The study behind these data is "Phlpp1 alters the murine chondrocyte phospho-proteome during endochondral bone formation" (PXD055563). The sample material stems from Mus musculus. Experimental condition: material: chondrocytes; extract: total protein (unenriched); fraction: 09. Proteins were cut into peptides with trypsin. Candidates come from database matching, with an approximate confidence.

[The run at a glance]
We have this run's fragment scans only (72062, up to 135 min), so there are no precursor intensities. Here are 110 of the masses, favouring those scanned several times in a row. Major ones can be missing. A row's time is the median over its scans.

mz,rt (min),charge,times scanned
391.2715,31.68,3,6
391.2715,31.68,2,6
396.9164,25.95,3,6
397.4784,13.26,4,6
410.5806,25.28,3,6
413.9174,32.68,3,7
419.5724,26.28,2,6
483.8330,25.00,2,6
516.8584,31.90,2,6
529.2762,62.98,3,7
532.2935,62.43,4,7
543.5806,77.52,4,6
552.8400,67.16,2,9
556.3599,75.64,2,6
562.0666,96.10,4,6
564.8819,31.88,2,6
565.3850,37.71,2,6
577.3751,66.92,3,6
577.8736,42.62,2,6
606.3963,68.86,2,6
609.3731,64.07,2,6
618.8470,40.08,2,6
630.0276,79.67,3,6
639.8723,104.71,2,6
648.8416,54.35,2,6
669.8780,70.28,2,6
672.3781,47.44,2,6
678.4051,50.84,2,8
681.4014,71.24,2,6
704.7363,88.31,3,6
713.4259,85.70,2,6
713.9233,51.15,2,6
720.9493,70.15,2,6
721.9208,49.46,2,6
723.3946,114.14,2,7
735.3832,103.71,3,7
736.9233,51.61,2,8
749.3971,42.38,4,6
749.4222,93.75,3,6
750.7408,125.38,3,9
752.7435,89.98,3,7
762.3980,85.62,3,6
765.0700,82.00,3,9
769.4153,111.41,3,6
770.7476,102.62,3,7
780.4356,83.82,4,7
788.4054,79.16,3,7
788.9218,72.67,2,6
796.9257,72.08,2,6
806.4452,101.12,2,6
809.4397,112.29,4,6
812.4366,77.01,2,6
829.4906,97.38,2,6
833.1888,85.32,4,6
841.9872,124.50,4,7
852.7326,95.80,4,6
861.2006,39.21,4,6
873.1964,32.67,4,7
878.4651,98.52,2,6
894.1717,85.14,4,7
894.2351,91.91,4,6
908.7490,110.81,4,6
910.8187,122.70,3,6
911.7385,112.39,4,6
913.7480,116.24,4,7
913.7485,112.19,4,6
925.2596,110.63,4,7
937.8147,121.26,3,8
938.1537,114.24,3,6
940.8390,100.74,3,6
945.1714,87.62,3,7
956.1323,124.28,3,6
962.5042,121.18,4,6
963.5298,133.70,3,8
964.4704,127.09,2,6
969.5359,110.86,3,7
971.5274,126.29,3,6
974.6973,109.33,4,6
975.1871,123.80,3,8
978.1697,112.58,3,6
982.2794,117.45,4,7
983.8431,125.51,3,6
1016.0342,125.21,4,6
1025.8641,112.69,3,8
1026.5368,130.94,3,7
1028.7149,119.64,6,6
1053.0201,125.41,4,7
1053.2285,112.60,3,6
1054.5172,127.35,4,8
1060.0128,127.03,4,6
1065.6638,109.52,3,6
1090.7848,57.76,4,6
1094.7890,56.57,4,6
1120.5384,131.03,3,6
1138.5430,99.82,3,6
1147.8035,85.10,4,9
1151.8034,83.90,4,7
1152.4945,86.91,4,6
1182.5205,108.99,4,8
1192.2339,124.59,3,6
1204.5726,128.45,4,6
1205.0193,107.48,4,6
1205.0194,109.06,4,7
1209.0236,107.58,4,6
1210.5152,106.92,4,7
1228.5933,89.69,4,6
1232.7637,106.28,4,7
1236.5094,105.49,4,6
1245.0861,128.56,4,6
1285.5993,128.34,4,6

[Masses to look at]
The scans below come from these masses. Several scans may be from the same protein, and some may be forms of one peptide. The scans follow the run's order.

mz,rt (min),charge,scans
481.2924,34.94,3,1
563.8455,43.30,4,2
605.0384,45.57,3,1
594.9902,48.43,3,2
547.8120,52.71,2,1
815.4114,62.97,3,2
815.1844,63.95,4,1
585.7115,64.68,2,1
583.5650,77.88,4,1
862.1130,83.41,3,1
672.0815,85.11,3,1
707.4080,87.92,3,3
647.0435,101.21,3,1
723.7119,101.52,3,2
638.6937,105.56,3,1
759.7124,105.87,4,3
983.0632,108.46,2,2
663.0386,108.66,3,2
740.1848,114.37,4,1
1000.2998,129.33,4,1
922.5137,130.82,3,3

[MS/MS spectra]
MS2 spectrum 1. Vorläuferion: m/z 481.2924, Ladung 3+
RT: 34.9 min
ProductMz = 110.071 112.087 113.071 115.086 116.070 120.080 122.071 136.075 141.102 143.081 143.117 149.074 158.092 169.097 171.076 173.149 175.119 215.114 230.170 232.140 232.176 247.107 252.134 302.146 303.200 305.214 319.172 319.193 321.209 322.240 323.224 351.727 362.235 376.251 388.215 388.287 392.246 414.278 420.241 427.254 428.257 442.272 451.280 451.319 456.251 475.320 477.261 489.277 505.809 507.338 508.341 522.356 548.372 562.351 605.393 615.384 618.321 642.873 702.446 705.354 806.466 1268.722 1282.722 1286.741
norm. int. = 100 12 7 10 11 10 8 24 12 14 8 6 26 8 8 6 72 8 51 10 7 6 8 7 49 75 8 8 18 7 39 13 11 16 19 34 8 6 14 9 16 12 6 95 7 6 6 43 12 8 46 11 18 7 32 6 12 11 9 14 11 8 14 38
First choice: [TMTpro]-K[TMTpro]SEGLSGR
Estimated confidence: 0.99
Matched peaks: 112.087 imm R-NH3; 158.092 y1-NH3; 175.119 y1; 215.114 y2-NH3; 232.140 y2; 302.146 y3-NH3; 305.214 intact tag; 319.172 y3; 489.277 y5; 505.809 b4^2; 562.351 b5^2; 618.321 y6; 705.354 y7

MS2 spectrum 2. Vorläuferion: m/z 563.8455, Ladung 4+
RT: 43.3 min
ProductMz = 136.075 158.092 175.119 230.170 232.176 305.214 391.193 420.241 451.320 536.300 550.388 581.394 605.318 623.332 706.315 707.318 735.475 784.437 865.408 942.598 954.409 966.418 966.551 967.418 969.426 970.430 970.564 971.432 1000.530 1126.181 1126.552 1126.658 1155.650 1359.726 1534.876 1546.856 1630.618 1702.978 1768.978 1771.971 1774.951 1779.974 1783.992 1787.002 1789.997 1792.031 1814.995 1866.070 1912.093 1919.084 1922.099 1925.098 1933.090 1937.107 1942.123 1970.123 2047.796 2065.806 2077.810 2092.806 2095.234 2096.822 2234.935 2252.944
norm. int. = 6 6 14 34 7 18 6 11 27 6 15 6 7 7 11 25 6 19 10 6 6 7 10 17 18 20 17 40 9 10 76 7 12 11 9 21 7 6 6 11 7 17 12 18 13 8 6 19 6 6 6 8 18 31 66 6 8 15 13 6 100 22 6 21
First choice: [TMTpro]-K[TMTpro]SESDK[TMTpro]DVK[TMTpro]
Estimated confidence: 0.90
Matched peaks: 305.214 intact tag; 451.320 y1; 550.388 y2; 1155.650 b5; 1702.978 b7

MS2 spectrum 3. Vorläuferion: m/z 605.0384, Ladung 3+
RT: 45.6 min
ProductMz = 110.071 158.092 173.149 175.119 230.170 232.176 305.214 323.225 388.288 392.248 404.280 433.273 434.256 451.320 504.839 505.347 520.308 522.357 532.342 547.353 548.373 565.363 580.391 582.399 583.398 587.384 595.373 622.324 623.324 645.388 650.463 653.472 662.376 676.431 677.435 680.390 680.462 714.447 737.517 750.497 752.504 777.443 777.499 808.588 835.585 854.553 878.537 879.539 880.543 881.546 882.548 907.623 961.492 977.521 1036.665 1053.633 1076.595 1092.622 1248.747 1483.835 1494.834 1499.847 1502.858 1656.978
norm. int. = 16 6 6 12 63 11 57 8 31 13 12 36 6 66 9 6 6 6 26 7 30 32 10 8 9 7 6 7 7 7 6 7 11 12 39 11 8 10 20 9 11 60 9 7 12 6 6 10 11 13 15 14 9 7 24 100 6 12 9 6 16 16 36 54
First choice: [TMTpro]-K[TMTpro]VAEPDNK[TMTpro]
Estimated confidence: 0.99
Matched peaks: 305.214 intact tag; 451.320 y1; 547.353 y2-H2O; 565.363 y2; 662.376 y3-H2O; 680.390 y3; 737.517 b1; 777.443 y4; 808.588 a2; 907.623 b3; 977.521 y6; 1036.665 b4; 1076.595 y7; 1248.747 b6

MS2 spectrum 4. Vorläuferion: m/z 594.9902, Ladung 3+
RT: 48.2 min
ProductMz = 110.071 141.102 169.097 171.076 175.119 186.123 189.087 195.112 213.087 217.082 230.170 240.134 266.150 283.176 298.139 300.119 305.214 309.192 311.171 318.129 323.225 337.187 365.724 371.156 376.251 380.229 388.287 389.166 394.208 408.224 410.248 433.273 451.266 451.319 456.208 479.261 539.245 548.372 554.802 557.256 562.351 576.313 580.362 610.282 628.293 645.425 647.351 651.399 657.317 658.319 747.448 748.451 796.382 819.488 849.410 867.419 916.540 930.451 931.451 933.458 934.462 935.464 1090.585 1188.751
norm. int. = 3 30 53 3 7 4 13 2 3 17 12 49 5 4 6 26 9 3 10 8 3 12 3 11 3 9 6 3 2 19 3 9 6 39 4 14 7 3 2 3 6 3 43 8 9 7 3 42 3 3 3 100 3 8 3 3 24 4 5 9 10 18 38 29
First choice: SETAPAAPAAPAPAEK[TMTpro]
Estimated confidence: 0.99
Matched peaks: 141.102 AP-CO internal; 169.097 AP internal; 189.087 a2; 217.082 b2; 240.134 APA internal; 266.150 PAP internal; 298.139 PAE internal; 300.119 b3-H2O; 305.214 intact tag; 311.171 APAA internal; 318.129 b3; 337.187 PAAP internal; 365.724 y4-H2O^2; 371.156 b4-H2O; 389.166 b4; 408.224 PAAPA internal; 410.248 y5^2; 451.319 y1; 479.261 PAAPAA internal; 539.245 b6-H2O; 557.256 b6; 562.351 y2-H2O; 580.362 y2; 610.282 b7-H2O; 628.293 b7; 651.399 y3; 748.451 y4; 796.382 b9; 819.488 y5; 849.410 b10-H2O; 867.419 b10; 916.540 y6

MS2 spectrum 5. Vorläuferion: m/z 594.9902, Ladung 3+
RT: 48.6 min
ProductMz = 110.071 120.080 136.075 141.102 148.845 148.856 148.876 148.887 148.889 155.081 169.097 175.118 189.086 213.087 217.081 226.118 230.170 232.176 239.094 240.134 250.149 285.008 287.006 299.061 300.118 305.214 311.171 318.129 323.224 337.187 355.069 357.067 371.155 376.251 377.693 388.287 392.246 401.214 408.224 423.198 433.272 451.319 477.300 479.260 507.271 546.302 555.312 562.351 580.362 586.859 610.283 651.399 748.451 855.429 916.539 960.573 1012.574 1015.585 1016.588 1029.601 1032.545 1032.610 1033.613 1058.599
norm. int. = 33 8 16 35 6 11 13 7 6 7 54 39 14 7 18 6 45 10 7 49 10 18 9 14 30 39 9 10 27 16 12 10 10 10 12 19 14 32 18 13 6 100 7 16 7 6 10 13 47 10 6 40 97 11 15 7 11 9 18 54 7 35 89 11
The same precursor as scan 4 and at about the same time. Recurring here: scan 4's b2, b3, y1, y2, y3, y4 and y6.
First choice: SETAPAAPAAPAPAEK[TMTpro]
Estimated confidence: 0.99
Matched peaks: 189.086 a2; 217.081 b2; 240.134 APA internal; 300.118 b3-H2O; 305.214 intact tag; 311.171 APAA internal; 318.129 b3; 337.187 PAAP internal; 371.155 b4-H2O; 408.224 PAAPA internal; 451.319 y1; 479.260 PAAPAA internal; 562.351 y2-H2O; 580.362 y2; 610.283 b7-H2O; 651.399 y3; 748.451 y4; 916.539 y6

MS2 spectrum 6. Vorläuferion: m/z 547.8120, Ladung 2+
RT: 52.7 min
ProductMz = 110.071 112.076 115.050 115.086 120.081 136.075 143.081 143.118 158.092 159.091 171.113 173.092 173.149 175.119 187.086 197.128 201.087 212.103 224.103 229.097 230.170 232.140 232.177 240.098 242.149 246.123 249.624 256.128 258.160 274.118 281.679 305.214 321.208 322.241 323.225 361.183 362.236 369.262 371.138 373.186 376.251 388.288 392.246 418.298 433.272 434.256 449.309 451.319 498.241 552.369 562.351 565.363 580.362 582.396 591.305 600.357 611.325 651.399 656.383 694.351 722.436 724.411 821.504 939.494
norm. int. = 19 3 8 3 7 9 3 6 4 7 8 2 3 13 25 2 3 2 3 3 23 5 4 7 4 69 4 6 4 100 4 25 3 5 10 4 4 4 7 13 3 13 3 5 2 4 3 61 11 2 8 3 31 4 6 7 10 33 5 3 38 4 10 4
First choice: SWVAAEK[TMTpro]
Estimated confidence: 0.98
Matched peaks: 115.086 AA-CO internal; 143.081 AA internal; 143.118 VA-CO internal; 159.091 imm W; 171.113 VA internal; 173.092 AE-CO internal; 201.087 AE internal; 242.149 VAA internal; 246.123 a2; 274.118 b2; 305.214 intact tag; 373.186 b3; 451.319 y1; 562.351 y2-H2O; 580.362 y2; 651.399 y3; 722.436 y4; 821.504 y5

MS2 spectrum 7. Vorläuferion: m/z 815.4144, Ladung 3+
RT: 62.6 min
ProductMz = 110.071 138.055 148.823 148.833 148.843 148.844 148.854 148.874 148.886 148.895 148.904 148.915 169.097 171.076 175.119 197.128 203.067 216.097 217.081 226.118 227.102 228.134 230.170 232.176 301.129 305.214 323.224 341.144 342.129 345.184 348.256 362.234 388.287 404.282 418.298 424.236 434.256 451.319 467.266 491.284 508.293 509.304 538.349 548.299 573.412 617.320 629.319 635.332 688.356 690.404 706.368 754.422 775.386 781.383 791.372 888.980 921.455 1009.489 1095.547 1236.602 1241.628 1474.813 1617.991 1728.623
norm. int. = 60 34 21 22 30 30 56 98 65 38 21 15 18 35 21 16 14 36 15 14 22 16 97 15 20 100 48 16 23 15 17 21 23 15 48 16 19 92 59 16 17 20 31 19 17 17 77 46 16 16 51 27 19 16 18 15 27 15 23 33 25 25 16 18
First choice: [TMTpro]-GDASASQVTDIPEDSESK[TMTpro]
Estimated confidence: 0.99
Matched peaks: 305.214 intact tag; 342.129 PED internal; 362.234 b1; 451.319 y1; 538.349 y2; 548.299 b3; 617.320 b4-H2O; 635.332 b4; 688.356 b5-H2O; 706.368 b5; 754.422 y4; 775.386 b6-H2O; 921.455 b7; 1095.547 y7; 1236.602 b10

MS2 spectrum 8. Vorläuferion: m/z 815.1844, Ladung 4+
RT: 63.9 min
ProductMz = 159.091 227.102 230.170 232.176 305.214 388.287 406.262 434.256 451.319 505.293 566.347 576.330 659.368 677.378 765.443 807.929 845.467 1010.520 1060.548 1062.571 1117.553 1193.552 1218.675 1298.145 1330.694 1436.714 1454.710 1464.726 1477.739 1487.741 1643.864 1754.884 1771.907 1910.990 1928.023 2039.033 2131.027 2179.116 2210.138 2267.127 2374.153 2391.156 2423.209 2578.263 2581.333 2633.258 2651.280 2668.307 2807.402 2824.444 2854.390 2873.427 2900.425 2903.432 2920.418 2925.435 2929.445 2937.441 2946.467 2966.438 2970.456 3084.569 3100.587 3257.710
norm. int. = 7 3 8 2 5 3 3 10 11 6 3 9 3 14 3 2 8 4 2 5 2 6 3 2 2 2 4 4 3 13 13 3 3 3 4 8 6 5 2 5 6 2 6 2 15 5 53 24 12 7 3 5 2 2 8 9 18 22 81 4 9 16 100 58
First choice: [TMTpro]-EAATPAWGLEQRPGAAERPEAGAADK[TMTpro]
Estimated confidence: 0.99
Matched peaks: 159.091 imm W; 305.214 intact tag; 406.262 a1; 434.256 b1; 451.319 y1; 505.293 b2; 566.347 y2; 576.330 b3; 659.368 b4-H2O; 677.378 b4; 765.443 y5; 807.929 b12^2; 845.467 b6; 1062.571 y8; 1218.675 y9; 1330.694 b10; 1643.864 y14; 1910.990 b16; 1928.023 y16; 2179.116 b18-NH3; 2210.138 y19-NH3; 2581.333 y22; 2807.402 b25; 2824.444 y25; 3257.710 parent

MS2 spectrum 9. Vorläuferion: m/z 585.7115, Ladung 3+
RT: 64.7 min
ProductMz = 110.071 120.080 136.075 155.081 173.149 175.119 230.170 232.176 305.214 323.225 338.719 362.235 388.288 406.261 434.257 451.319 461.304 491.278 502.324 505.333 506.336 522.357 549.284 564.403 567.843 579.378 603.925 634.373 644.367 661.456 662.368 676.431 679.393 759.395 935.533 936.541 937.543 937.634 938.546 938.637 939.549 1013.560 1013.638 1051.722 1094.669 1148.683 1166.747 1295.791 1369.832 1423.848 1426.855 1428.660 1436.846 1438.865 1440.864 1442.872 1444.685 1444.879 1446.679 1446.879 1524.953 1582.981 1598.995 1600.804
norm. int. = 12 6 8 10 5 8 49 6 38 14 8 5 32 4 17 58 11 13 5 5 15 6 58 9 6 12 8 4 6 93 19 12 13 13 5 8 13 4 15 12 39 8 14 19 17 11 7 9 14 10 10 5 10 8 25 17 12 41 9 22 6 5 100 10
First choice: [TMTpro]-EDIK[TMTpro]PLK[TMTpro]
Estimated confidence: 0.99
Matched peaks: 305.214 intact tag; 406.261 a1; 434.257 b1; 451.319 y1; 549.284 b2; 564.403 y2; 603.925 y5^2; 634.373 a3; 661.456 y3; 662.368 b3; 1094.669 b4

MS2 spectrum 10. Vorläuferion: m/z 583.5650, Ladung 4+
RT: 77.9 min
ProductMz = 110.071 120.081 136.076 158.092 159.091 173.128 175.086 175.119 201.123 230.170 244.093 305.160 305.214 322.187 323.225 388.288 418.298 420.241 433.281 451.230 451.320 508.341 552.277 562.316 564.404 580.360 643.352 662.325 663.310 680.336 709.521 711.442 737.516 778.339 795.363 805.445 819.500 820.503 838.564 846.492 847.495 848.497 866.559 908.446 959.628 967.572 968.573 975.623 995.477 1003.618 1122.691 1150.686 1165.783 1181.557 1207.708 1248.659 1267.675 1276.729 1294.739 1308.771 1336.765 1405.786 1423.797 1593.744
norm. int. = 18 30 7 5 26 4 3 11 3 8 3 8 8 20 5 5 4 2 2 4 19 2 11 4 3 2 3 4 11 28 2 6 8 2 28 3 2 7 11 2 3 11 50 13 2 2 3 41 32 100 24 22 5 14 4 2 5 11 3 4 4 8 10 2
First choice: [TMTpro]-K[TMTpro]EHFWSIDQTEFR
Estimated confidence: 0.99
Matched peaks: 110.071 imm H; 120.081 imm F; 158.092 y1-NH3; 159.091 imm W; 173.128 SI-CO internal; 175.119 y1; 201.123 SI internal; 244.093 DQ internal; 305.160 y2-NH3; 305.214 intact tag; 322.187 y2; 451.230 y3; 552.277 y4; 662.325 y5-H2O; 663.310 y5-NH3; 680.336 y5; 709.521 a1; 737.516 b1; 778.339 y6-NH3; 795.363 y6; 838.564 a2; 866.559 b2; 908.446 y7; 975.623 a3; 995.477 y8; 1003.618 b3; 1122.691 a4; 1150.686 b4; 1181.557 y9; 1308.771 a5; 1336.765 b5; 1405.786 b6-H2O; 1423.797 b6

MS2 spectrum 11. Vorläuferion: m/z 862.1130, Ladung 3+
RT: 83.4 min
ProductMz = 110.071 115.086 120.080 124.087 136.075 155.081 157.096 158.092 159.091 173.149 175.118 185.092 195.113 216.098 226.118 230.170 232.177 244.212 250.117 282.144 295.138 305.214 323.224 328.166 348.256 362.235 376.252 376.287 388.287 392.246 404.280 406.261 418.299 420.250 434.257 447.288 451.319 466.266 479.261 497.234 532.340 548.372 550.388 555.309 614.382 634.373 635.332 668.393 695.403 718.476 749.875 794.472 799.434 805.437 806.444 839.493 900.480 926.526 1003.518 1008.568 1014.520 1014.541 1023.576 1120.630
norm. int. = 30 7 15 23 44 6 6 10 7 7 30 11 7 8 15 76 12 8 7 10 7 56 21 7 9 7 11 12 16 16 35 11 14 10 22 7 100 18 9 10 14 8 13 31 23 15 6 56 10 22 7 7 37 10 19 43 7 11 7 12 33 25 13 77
First choice: [TMTpro]-SYLMTNYESAPPSPQYK[TMTpro]
Estimated confidence: 0.99
Matched peaks: 136.075 imm Y; 157.096 PS-CO internal; 185.092 PS internal; 195.113 PP internal; 216.098 TN internal; 226.118 PQ internal; 282.144 PPS internal; 305.214 intact tag; 392.246 b1; 420.250 y4^2; 451.319 y1; 555.309 b2; 614.382 y2; 668.393 b3; 799.434 b4; 839.493 y4; 900.480 b5; 926.526 y5; 1014.520 b6; 1023.576 y6; 1120.630 y7

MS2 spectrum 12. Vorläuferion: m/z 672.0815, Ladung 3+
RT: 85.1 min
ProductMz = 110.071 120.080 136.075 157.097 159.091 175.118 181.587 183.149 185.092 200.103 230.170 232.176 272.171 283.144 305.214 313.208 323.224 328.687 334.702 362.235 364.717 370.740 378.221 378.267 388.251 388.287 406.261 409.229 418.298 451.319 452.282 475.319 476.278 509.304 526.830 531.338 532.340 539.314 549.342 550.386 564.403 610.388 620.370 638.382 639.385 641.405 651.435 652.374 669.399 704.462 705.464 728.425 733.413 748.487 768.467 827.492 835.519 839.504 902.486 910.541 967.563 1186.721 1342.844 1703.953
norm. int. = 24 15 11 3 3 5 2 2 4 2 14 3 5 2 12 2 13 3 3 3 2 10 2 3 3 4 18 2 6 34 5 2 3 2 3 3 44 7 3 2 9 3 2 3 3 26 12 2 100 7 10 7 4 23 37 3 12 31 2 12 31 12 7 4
First choice: [TMTpro]-LNHVAAGLVSPSLK[TMTpro]
Estimated confidence: 0.99
Matched peaks: 110.071 imm H; 157.097 SP-CO internal; 185.092 SP internal; 200.103 AAG internal; 305.214 intact tag; 418.298 b1; 451.319 y1; 532.340 b2; 564.403 y2; 641.405 a3; 651.435 y3; 652.374 b3-NH3; 669.399 b3; 748.487 y4; 768.467 b4; 835.519 y5; 839.504 b5; 910.541 b6; 967.563 b7

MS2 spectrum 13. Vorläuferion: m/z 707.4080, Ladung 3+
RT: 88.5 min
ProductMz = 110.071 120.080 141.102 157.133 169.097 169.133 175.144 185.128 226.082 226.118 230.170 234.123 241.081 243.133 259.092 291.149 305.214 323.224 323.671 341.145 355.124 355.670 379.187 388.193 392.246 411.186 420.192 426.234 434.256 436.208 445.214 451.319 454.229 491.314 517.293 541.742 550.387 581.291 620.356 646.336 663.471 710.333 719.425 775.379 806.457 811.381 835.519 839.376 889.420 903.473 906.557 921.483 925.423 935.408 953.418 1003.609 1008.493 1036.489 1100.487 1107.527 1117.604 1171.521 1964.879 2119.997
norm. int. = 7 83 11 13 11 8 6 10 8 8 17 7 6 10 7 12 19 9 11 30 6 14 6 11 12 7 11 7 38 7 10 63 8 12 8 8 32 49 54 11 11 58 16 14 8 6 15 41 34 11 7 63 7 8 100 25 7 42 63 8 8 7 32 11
First choice: [TMTpro]-SVEVSDPVPAGDLVK[TMTpro]
Estimated confidence: 0.99
Matched peaks: 226.118 PAG internal; 305.214 intact tag; 341.145 PAGD internal; 392.246 b1; 451.319 y1; 454.229 PAGDL internal; 491.314 b2; 550.387 y2; 620.356 b3; 663.471 y3; 719.425 b4; 806.457 b5; 835.519 y5; 903.473 b6-H2O; 906.557 y6; 921.483 b6; 1003.609 y7; 1117.604 b8

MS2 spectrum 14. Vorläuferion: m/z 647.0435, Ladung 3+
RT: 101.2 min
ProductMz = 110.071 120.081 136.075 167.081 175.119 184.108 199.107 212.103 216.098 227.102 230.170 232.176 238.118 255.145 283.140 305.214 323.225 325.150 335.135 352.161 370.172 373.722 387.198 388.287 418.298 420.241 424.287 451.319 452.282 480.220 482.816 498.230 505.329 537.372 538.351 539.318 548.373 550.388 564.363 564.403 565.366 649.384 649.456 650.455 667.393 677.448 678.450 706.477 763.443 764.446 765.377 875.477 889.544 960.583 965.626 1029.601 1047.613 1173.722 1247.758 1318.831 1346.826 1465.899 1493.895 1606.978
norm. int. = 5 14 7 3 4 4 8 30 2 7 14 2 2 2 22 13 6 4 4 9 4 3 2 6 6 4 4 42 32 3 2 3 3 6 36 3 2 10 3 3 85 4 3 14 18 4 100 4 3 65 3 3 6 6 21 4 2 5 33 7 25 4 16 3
First choice: [TMTpro]-FLIPNASQPESK[TMTpro]
Estimated confidence: 0.99
Matched peaks: 120.081 imm F; 184.108 PN-CO internal; 199.107 PE-CO internal; 212.103 PN internal; 216.098 SQ internal; 227.102 PE internal; 283.140 PNA internal; 305.214 intact tag; 370.172 PNAS internal; 373.722 y4-H2O^2; 424.287 a1; 451.319 y1; 452.282 b1; 498.230 PNASQ internal; 537.372 a2; 538.351 y2; 565.366 b2; 649.384 y3-H2O; 650.455 a3; 667.393 y3; 678.450 b3; 764.446 y4; 875.477 y5-NH3; 889.544 b5; 960.583 b6; 1029.601 b7-H2O; 1047.613 b7
Apparently also in the isolation window: [TMTpro]-DIK[TMTpro]PANVFITATGVVK[TMTpro] (4+), giving 550.388 y2; 649.456 y3; 706.477 y4; 965.626 b3; 1247.758 b6; 1346.826 b7; 1493.895 b8; 1606.978 b9

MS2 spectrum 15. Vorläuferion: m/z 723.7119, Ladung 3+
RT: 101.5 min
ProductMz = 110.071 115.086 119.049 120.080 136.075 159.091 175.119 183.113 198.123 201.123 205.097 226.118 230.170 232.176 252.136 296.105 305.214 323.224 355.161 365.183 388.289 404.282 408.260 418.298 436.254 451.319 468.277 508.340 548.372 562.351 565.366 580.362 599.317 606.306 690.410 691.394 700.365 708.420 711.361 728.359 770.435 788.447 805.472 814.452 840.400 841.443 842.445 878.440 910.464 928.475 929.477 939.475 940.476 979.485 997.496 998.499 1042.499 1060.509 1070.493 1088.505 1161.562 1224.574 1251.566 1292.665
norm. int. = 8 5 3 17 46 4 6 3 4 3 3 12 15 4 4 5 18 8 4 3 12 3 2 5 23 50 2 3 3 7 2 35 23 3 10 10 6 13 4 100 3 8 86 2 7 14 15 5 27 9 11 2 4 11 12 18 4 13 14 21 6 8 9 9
First choice: [TMTpro]-MYELSC[Carbamidomethyl]YLPQEK[TMTpro]
Estimated confidence: 0.99
Matched peaks: 136.075 imm Y; 183.113 LS-H2O internal; 198.123 PQ-CO internal; 201.123 LS internal; 226.118 PQ internal; 305.214 intact tag; 355.161 PQE internal; 408.260 a1; 436.254 b1; 451.319 y1; 562.351 y2-H2O; 580.362 y2; 599.317 b2; 690.410 y3-H2O; 691.394 y3-NH3; 700.365 a3; 708.420 y3; 728.359 b3; 788.447 y4-NH3; 805.472 y4; 841.443 b4; 842.445 b4 M+1; 910.464 b5-H2O; 928.475 b5; 1060.509 a6; 1070.493 b6-H2O; 1088.505 b6; 1251.566 b7

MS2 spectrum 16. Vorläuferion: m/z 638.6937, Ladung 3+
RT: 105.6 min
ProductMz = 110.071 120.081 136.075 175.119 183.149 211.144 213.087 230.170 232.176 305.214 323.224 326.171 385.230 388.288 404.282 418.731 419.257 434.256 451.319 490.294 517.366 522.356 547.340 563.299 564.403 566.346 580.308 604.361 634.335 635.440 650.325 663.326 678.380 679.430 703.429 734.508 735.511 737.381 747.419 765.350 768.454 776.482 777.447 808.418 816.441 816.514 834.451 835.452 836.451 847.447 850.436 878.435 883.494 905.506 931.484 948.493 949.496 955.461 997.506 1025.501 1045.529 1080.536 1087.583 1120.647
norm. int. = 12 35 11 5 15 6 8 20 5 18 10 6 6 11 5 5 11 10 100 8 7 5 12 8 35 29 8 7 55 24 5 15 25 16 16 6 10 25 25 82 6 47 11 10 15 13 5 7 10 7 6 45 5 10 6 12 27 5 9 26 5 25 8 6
First choice: [TMTpro]-NAC[Carbamidomethyl]DLFIPLDK[TMTpro]
Estimated confidence: 0.99
Matched peaks: 120.081 imm F; 305.214 intact tag; 326.171 PLD internal; 419.257 b1; 451.319 y1; 490.294 b2; 566.346 y2; 650.325 b3; 679.430 y3; 765.350 b4; 776.482 y4; 850.436 a5; 878.435 b5; 997.506 a6; 1025.501 b6
Apparently also in the isolation window: [TMTpro]-EEAISNMVVALK[TMTpro] (3+), giving 563.299 b2; 564.403 y2; 634.335 b3; 635.440 y3; 734.508 y4; 747.419 b4; 834.451 b5; 948.493 b6

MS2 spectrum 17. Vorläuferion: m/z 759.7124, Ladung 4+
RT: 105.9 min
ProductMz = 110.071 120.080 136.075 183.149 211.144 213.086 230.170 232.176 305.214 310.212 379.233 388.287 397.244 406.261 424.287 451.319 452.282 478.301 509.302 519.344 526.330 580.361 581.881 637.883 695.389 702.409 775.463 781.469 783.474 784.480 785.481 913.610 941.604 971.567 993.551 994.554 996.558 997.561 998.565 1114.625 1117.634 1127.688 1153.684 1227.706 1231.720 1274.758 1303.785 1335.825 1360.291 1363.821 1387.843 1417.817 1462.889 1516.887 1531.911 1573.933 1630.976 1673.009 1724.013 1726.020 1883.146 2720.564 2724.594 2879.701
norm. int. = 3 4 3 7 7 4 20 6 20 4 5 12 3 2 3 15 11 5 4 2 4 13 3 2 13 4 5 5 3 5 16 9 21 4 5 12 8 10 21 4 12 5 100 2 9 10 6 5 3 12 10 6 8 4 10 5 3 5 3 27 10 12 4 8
First choice: [TMTpro]-FGK[TMTpro]PDPIVSVIFK[TMTpro]DEK[TMTpro]
Estimated confidence: 0.99
Matched peaks: 120.080 imm F; 183.149 PI-CO internal; 211.144 PI internal; 213.086 PD internal; 305.214 intact tag; 310.212 PIV internal; 397.244 PIVS internal; 424.287 a1; 451.319 y1; 452.282 b1; 509.302 b2; 580.361 y2; 637.883 y5^2; 695.389 y3; 702.409 GK[TMTpro]PD internal; 775.463 b9^2; 913.610 a3; 941.604 b3; 1127.688 y4; 1153.684 b5; 1274.758 y5; 1335.825 a7; 1363.821 b7; 1387.843 y6; 1462.889 b8; 1531.911 b9-H2O; 1573.933 y8; 1630.976 b10-H2O; 1673.009 y9; 1883.146 y11

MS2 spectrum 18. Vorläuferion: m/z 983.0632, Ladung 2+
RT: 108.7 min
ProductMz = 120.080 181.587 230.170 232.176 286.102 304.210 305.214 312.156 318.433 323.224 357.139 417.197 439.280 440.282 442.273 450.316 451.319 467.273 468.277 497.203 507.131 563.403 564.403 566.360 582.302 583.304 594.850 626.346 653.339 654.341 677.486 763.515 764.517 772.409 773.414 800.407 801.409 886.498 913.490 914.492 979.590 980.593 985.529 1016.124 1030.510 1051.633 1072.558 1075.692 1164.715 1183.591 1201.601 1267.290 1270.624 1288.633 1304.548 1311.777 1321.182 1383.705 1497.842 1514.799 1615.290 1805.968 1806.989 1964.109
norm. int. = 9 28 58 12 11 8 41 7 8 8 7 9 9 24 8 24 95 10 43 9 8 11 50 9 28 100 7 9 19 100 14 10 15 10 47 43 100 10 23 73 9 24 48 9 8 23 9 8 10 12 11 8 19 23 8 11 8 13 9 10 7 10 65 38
First choice: [TMTpro]-YDAFLASESLIK[TMTpro]
Estimated confidence: 0.99
Matched peaks: 120.080 imm F; 305.214 intact tag; 417.197 SESL internal; 440.282 a1; 451.319 y1; 468.277 b1; 564.403 y2; 583.304 b2; 626.346 a3; 654.341 b3; 677.486 y3; 764.517 y4; 773.414 a4; 801.409 b4; 886.498 a5; 914.492 b5; 980.593 y6; 985.529 b6; 1051.633 y7; 1072.558 b7; 1164.715 y8; 1183.591 b8-H2O; 1201.601 b8; 1270.624 b9-H2O; 1288.633 b9; 1311.777 y9; 1383.705 b10-H2O; 1497.842 y11; 1514.799 b11

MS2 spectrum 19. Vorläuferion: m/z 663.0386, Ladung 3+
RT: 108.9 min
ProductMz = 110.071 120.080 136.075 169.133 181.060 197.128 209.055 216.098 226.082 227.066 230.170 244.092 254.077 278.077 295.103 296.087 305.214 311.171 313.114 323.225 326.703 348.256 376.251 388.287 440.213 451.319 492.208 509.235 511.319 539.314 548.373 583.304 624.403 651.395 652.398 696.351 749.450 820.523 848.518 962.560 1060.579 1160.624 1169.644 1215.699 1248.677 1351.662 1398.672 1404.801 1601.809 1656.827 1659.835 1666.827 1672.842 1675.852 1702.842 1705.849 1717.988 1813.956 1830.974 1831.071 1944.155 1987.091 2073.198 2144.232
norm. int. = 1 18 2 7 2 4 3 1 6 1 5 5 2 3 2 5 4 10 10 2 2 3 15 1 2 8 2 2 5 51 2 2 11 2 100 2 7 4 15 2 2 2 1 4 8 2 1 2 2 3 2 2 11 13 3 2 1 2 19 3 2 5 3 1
First choice: unidentified

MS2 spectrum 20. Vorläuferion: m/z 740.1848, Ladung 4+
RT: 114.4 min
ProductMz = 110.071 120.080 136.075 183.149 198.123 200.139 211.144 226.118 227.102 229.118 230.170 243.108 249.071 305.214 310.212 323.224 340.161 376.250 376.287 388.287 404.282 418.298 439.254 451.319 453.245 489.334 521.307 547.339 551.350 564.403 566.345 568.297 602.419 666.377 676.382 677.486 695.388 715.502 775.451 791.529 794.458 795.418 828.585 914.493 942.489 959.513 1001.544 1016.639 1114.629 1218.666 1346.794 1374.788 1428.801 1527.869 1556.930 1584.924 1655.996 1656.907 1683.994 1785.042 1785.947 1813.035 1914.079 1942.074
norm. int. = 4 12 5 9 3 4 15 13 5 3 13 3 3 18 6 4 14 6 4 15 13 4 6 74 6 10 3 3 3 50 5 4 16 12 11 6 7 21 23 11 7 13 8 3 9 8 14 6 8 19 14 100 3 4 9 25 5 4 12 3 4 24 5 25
First choice: [TMTpro]-VFDEFK[TMTpro]PLVEEPQNLIK[TMTpro]
Estimated confidence: 0.99
Matched peaks: 120.080 imm F; 183.149 PL-CO internal; 198.123 PQ-CO internal; 211.144 PL internal; 226.118 PQ internal; 227.102 EP internal; 229.118 VE internal; 243.108 QN internal; 305.214 intact tag; 310.212 PLV internal; 340.161 PQN internal; 376.287 a1; 404.282 b1; 439.254 PLVE internal; 451.319 y1; 453.245 PQNL internal; 551.350 b2; 564.403 y2; 568.297 PLVEE internal; 666.377 b3; 677.486 y3; 791.529 y4; 795.418 b4; 914.493 a5; 942.489 b5; 1016.639 y6; 1346.794 a6; 1374.788 b6; 1556.930 a8; 1584.924 b8; 1655.996 a9; 1683.994 b9; 1785.042 a10; 1813.035 b10; 1914.079 a11; 1942.074 b11

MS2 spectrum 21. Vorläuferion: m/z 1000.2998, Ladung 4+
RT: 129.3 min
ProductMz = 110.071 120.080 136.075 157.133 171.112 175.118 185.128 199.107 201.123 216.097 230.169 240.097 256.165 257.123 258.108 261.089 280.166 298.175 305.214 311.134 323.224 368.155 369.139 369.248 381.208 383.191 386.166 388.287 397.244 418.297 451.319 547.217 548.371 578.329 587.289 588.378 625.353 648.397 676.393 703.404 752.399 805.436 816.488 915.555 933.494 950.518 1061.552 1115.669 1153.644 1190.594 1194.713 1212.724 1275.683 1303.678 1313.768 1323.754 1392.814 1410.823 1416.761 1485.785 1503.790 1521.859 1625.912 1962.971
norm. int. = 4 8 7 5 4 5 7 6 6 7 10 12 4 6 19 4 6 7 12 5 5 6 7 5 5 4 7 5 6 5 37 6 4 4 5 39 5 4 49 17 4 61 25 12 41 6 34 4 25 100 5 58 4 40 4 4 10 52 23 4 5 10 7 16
First choice: [TMTpro]-GSQVEQQELISMEQALAILSQPTPSLVLDHK[TMTpro]
Estimated confidence: 0.99
Matched peaks: 110.071 imm H; 157.133 AL-CO internal; 171.112 PT-CO internal; 185.128 AL internal; 199.107 PT internal; 201.123 IS internal; 216.097 SQ internal; 240.097 EQ-H2O internal; 256.165 ALA internal; 257.123 QQ internal; 258.108 EQ internal; 261.089 ME internal; 280.166 PSL-H2O internal; 298.175 PSL internal; 305.214 intact tag; 368.155 EQQ-H2O internal; 369.248 ALAI internal; 383.191 PTPS internal; 386.166 EQQ internal; 397.244 PSLV internal; 451.319 y1; 588.378 y2; 625.353 PSLVLD internal; 648.397 a4; 676.393 b4; 703.404 y3; 805.436 b5; 816.488 y4; 915.555 y5; 933.494 b6; 1061.552 b7; 1115.669 y7; 1190.594 b8; 1194.713 y8-H2O; 1212.724 y8; 1275.683 a9; 1303.678 b9; 1313.768 y9; 1392.814 y10-H2O; 1410.823 y10; 1416.761 b10; 1485.785 b11-H2O; 1503.790 b11; 1521.859 y11-NH3; 1625.912 y12; 1962.971 b15

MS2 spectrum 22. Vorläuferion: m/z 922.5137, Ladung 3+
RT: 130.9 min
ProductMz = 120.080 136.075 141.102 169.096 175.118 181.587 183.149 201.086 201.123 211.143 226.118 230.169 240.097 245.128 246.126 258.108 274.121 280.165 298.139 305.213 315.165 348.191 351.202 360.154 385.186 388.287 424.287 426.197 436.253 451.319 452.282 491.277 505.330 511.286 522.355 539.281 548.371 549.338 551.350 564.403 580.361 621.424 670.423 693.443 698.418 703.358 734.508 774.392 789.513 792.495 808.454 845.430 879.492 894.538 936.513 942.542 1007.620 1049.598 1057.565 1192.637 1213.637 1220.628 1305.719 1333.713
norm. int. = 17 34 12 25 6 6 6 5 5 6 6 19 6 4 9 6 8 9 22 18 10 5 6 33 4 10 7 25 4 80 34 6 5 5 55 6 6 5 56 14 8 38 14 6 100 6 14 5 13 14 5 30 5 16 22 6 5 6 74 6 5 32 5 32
First choice: [TMTpro]-FVFPFDYLPAEQLC[Carbamidomethyl]IVAK[TMTpro]
Estimated confidence: 0.99
Matched peaks: 120.080 imm F; 136.075 imm Y; 141.102 PA-CO internal; 169.096 PA internal; 183.149 LP-CO internal; 201.086 AE internal; 211.143 LP internal; 240.097 EQ-H2O internal; 245.128 FP internal; 246.126 LC[Carbamidomethyl]-CO internal; 258.108 EQ internal; 274.121 LC[Carbamidomethyl] internal; 298.139 PAE internal; 305.213 intact tag; 360.154 PFD internal; 424.287 a1; 426.197 PAEQ internal; 451.319 y1; 452.282 b1; 505.330 y2-NH3; 522.355 y2; 539.281 PAEQL internal; 551.350 b2; 621.424 y3; 670.423 a3; 698.418 b3; 734.508 y4; 894.538 y5; 942.542 b5; 1007.620 y6; 1057.565 b6; 1192.637 a7; 1220.628 b7; 1305.719 a8; 1333.713 b8
Apparently also in the isolation window: [TMTpro]-MITSAAGIISLLDEEEPQLK[TMTpro] (3+), giving 549.338 b2; 564.403 y2; 789.513 y4; 808.454 b5; 879.492 b6; 936.513 b7; 1049.598 b8

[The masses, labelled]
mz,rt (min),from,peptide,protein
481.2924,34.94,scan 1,[TMTpro]-K[TMTpro]SEGLSGR,Trip13
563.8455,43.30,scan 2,[TMTpro]-K[TMTpro]SESDK[TMTpro]DVK[TMTpro],Srsf11
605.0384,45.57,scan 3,[TMTpro]-K[TMTpro]VAEPDNK[TMTpro],Top1
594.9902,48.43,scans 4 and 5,SETAPAAPAAPAPAEK[TMTpro],H1-4
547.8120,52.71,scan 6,SWVAAEK[TMTpro],Myof
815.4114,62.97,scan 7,[TMTpro]-GDASASQVTDIPEDSESK[TMTpro],Atad2
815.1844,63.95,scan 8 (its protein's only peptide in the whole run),[TMTpro]-EAATPAWGLEQRPGAAERPEAGAADK[TMTpro],Custos (rests on one peptide)
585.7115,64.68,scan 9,[TMTpro]-EDIK[TMTpro]PLK[TMTpro],Top1
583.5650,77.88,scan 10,[TMTpro]-K[TMTpro]EHFWSIDQTEFR,Myof
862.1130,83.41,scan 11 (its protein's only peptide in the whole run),[TMTpro]-SYLMTNYESAPPSPQYK[TMTpro],Ggct (rests on one peptide)
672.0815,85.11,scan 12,[TMTpro]-LNHVAAGLVSPSLK[TMTpro],Srsf11
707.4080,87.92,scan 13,[TMTpro]-SVEVSDPVPAGDLVK[TMTpro],Tgm2
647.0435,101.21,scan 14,[TMTpro]-FLIPNASQPESK[TMTpro],Ywhaz
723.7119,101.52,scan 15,[TMTpro]-MYELSC[Carbamidomethyl]YLPQEK[TMTpro],Myof
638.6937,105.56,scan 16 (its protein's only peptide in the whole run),[TMTpro]-NAC[Carbamidomethyl]DLFIPLDK[TMTpro],Pex11b (rests on one peptide)
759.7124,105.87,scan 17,[TMTpro]-FGK[TMTpro]PDPIVSVIFK[TMTpro]DEK[TMTpro],Myof
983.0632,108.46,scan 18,[TMTpro]-YDAFLASESLIK[TMTpro],Rpl10a
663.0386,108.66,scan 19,unknown,-
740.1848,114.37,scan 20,[TMTpro]-VFDEFK[TMTpro]PLVEEPQNLIK[TMTpro],"ALB of Homo sapiens, a contaminant"
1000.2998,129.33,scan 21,[TMTpro]-GSQVEQQELISMEQALAILSQPTPSLVLDHK[TMTpro],Atad2
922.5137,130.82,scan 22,[TMTpro]-FVFPFDYLPAEQLC[Carbamidomethyl]IVAK[TMTpro],Myof

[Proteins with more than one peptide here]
- Scans 2 and 12: 2 peptides of Serine and arginine-rich splicing factor 11 (Srsf11, E9Q6E5). These scans cover residues 226-239 and 439-447 of its 511 residues.
- Scans 3 and 9: 2 peptides of DNA topoisomerase 1 (Top1, Q04750). These scans cover residues 133-139 and 186-193 of its 767 residues.
- Scans 6, 10, 15, 17 and 22: 5 peptides of Myoferlin (Myof, Q69ZN7). These scans cover residues 17-32, 994-1000, 1592-1603 and 1835-1865 of its 2048 residues.
- Scans 7 and 21: 2 peptides of ATPase family AAA domain-containing protein 2 (Atad2, Q8CDM1). These scans cover residues 921-938 and 950-980 of its 1040 residues.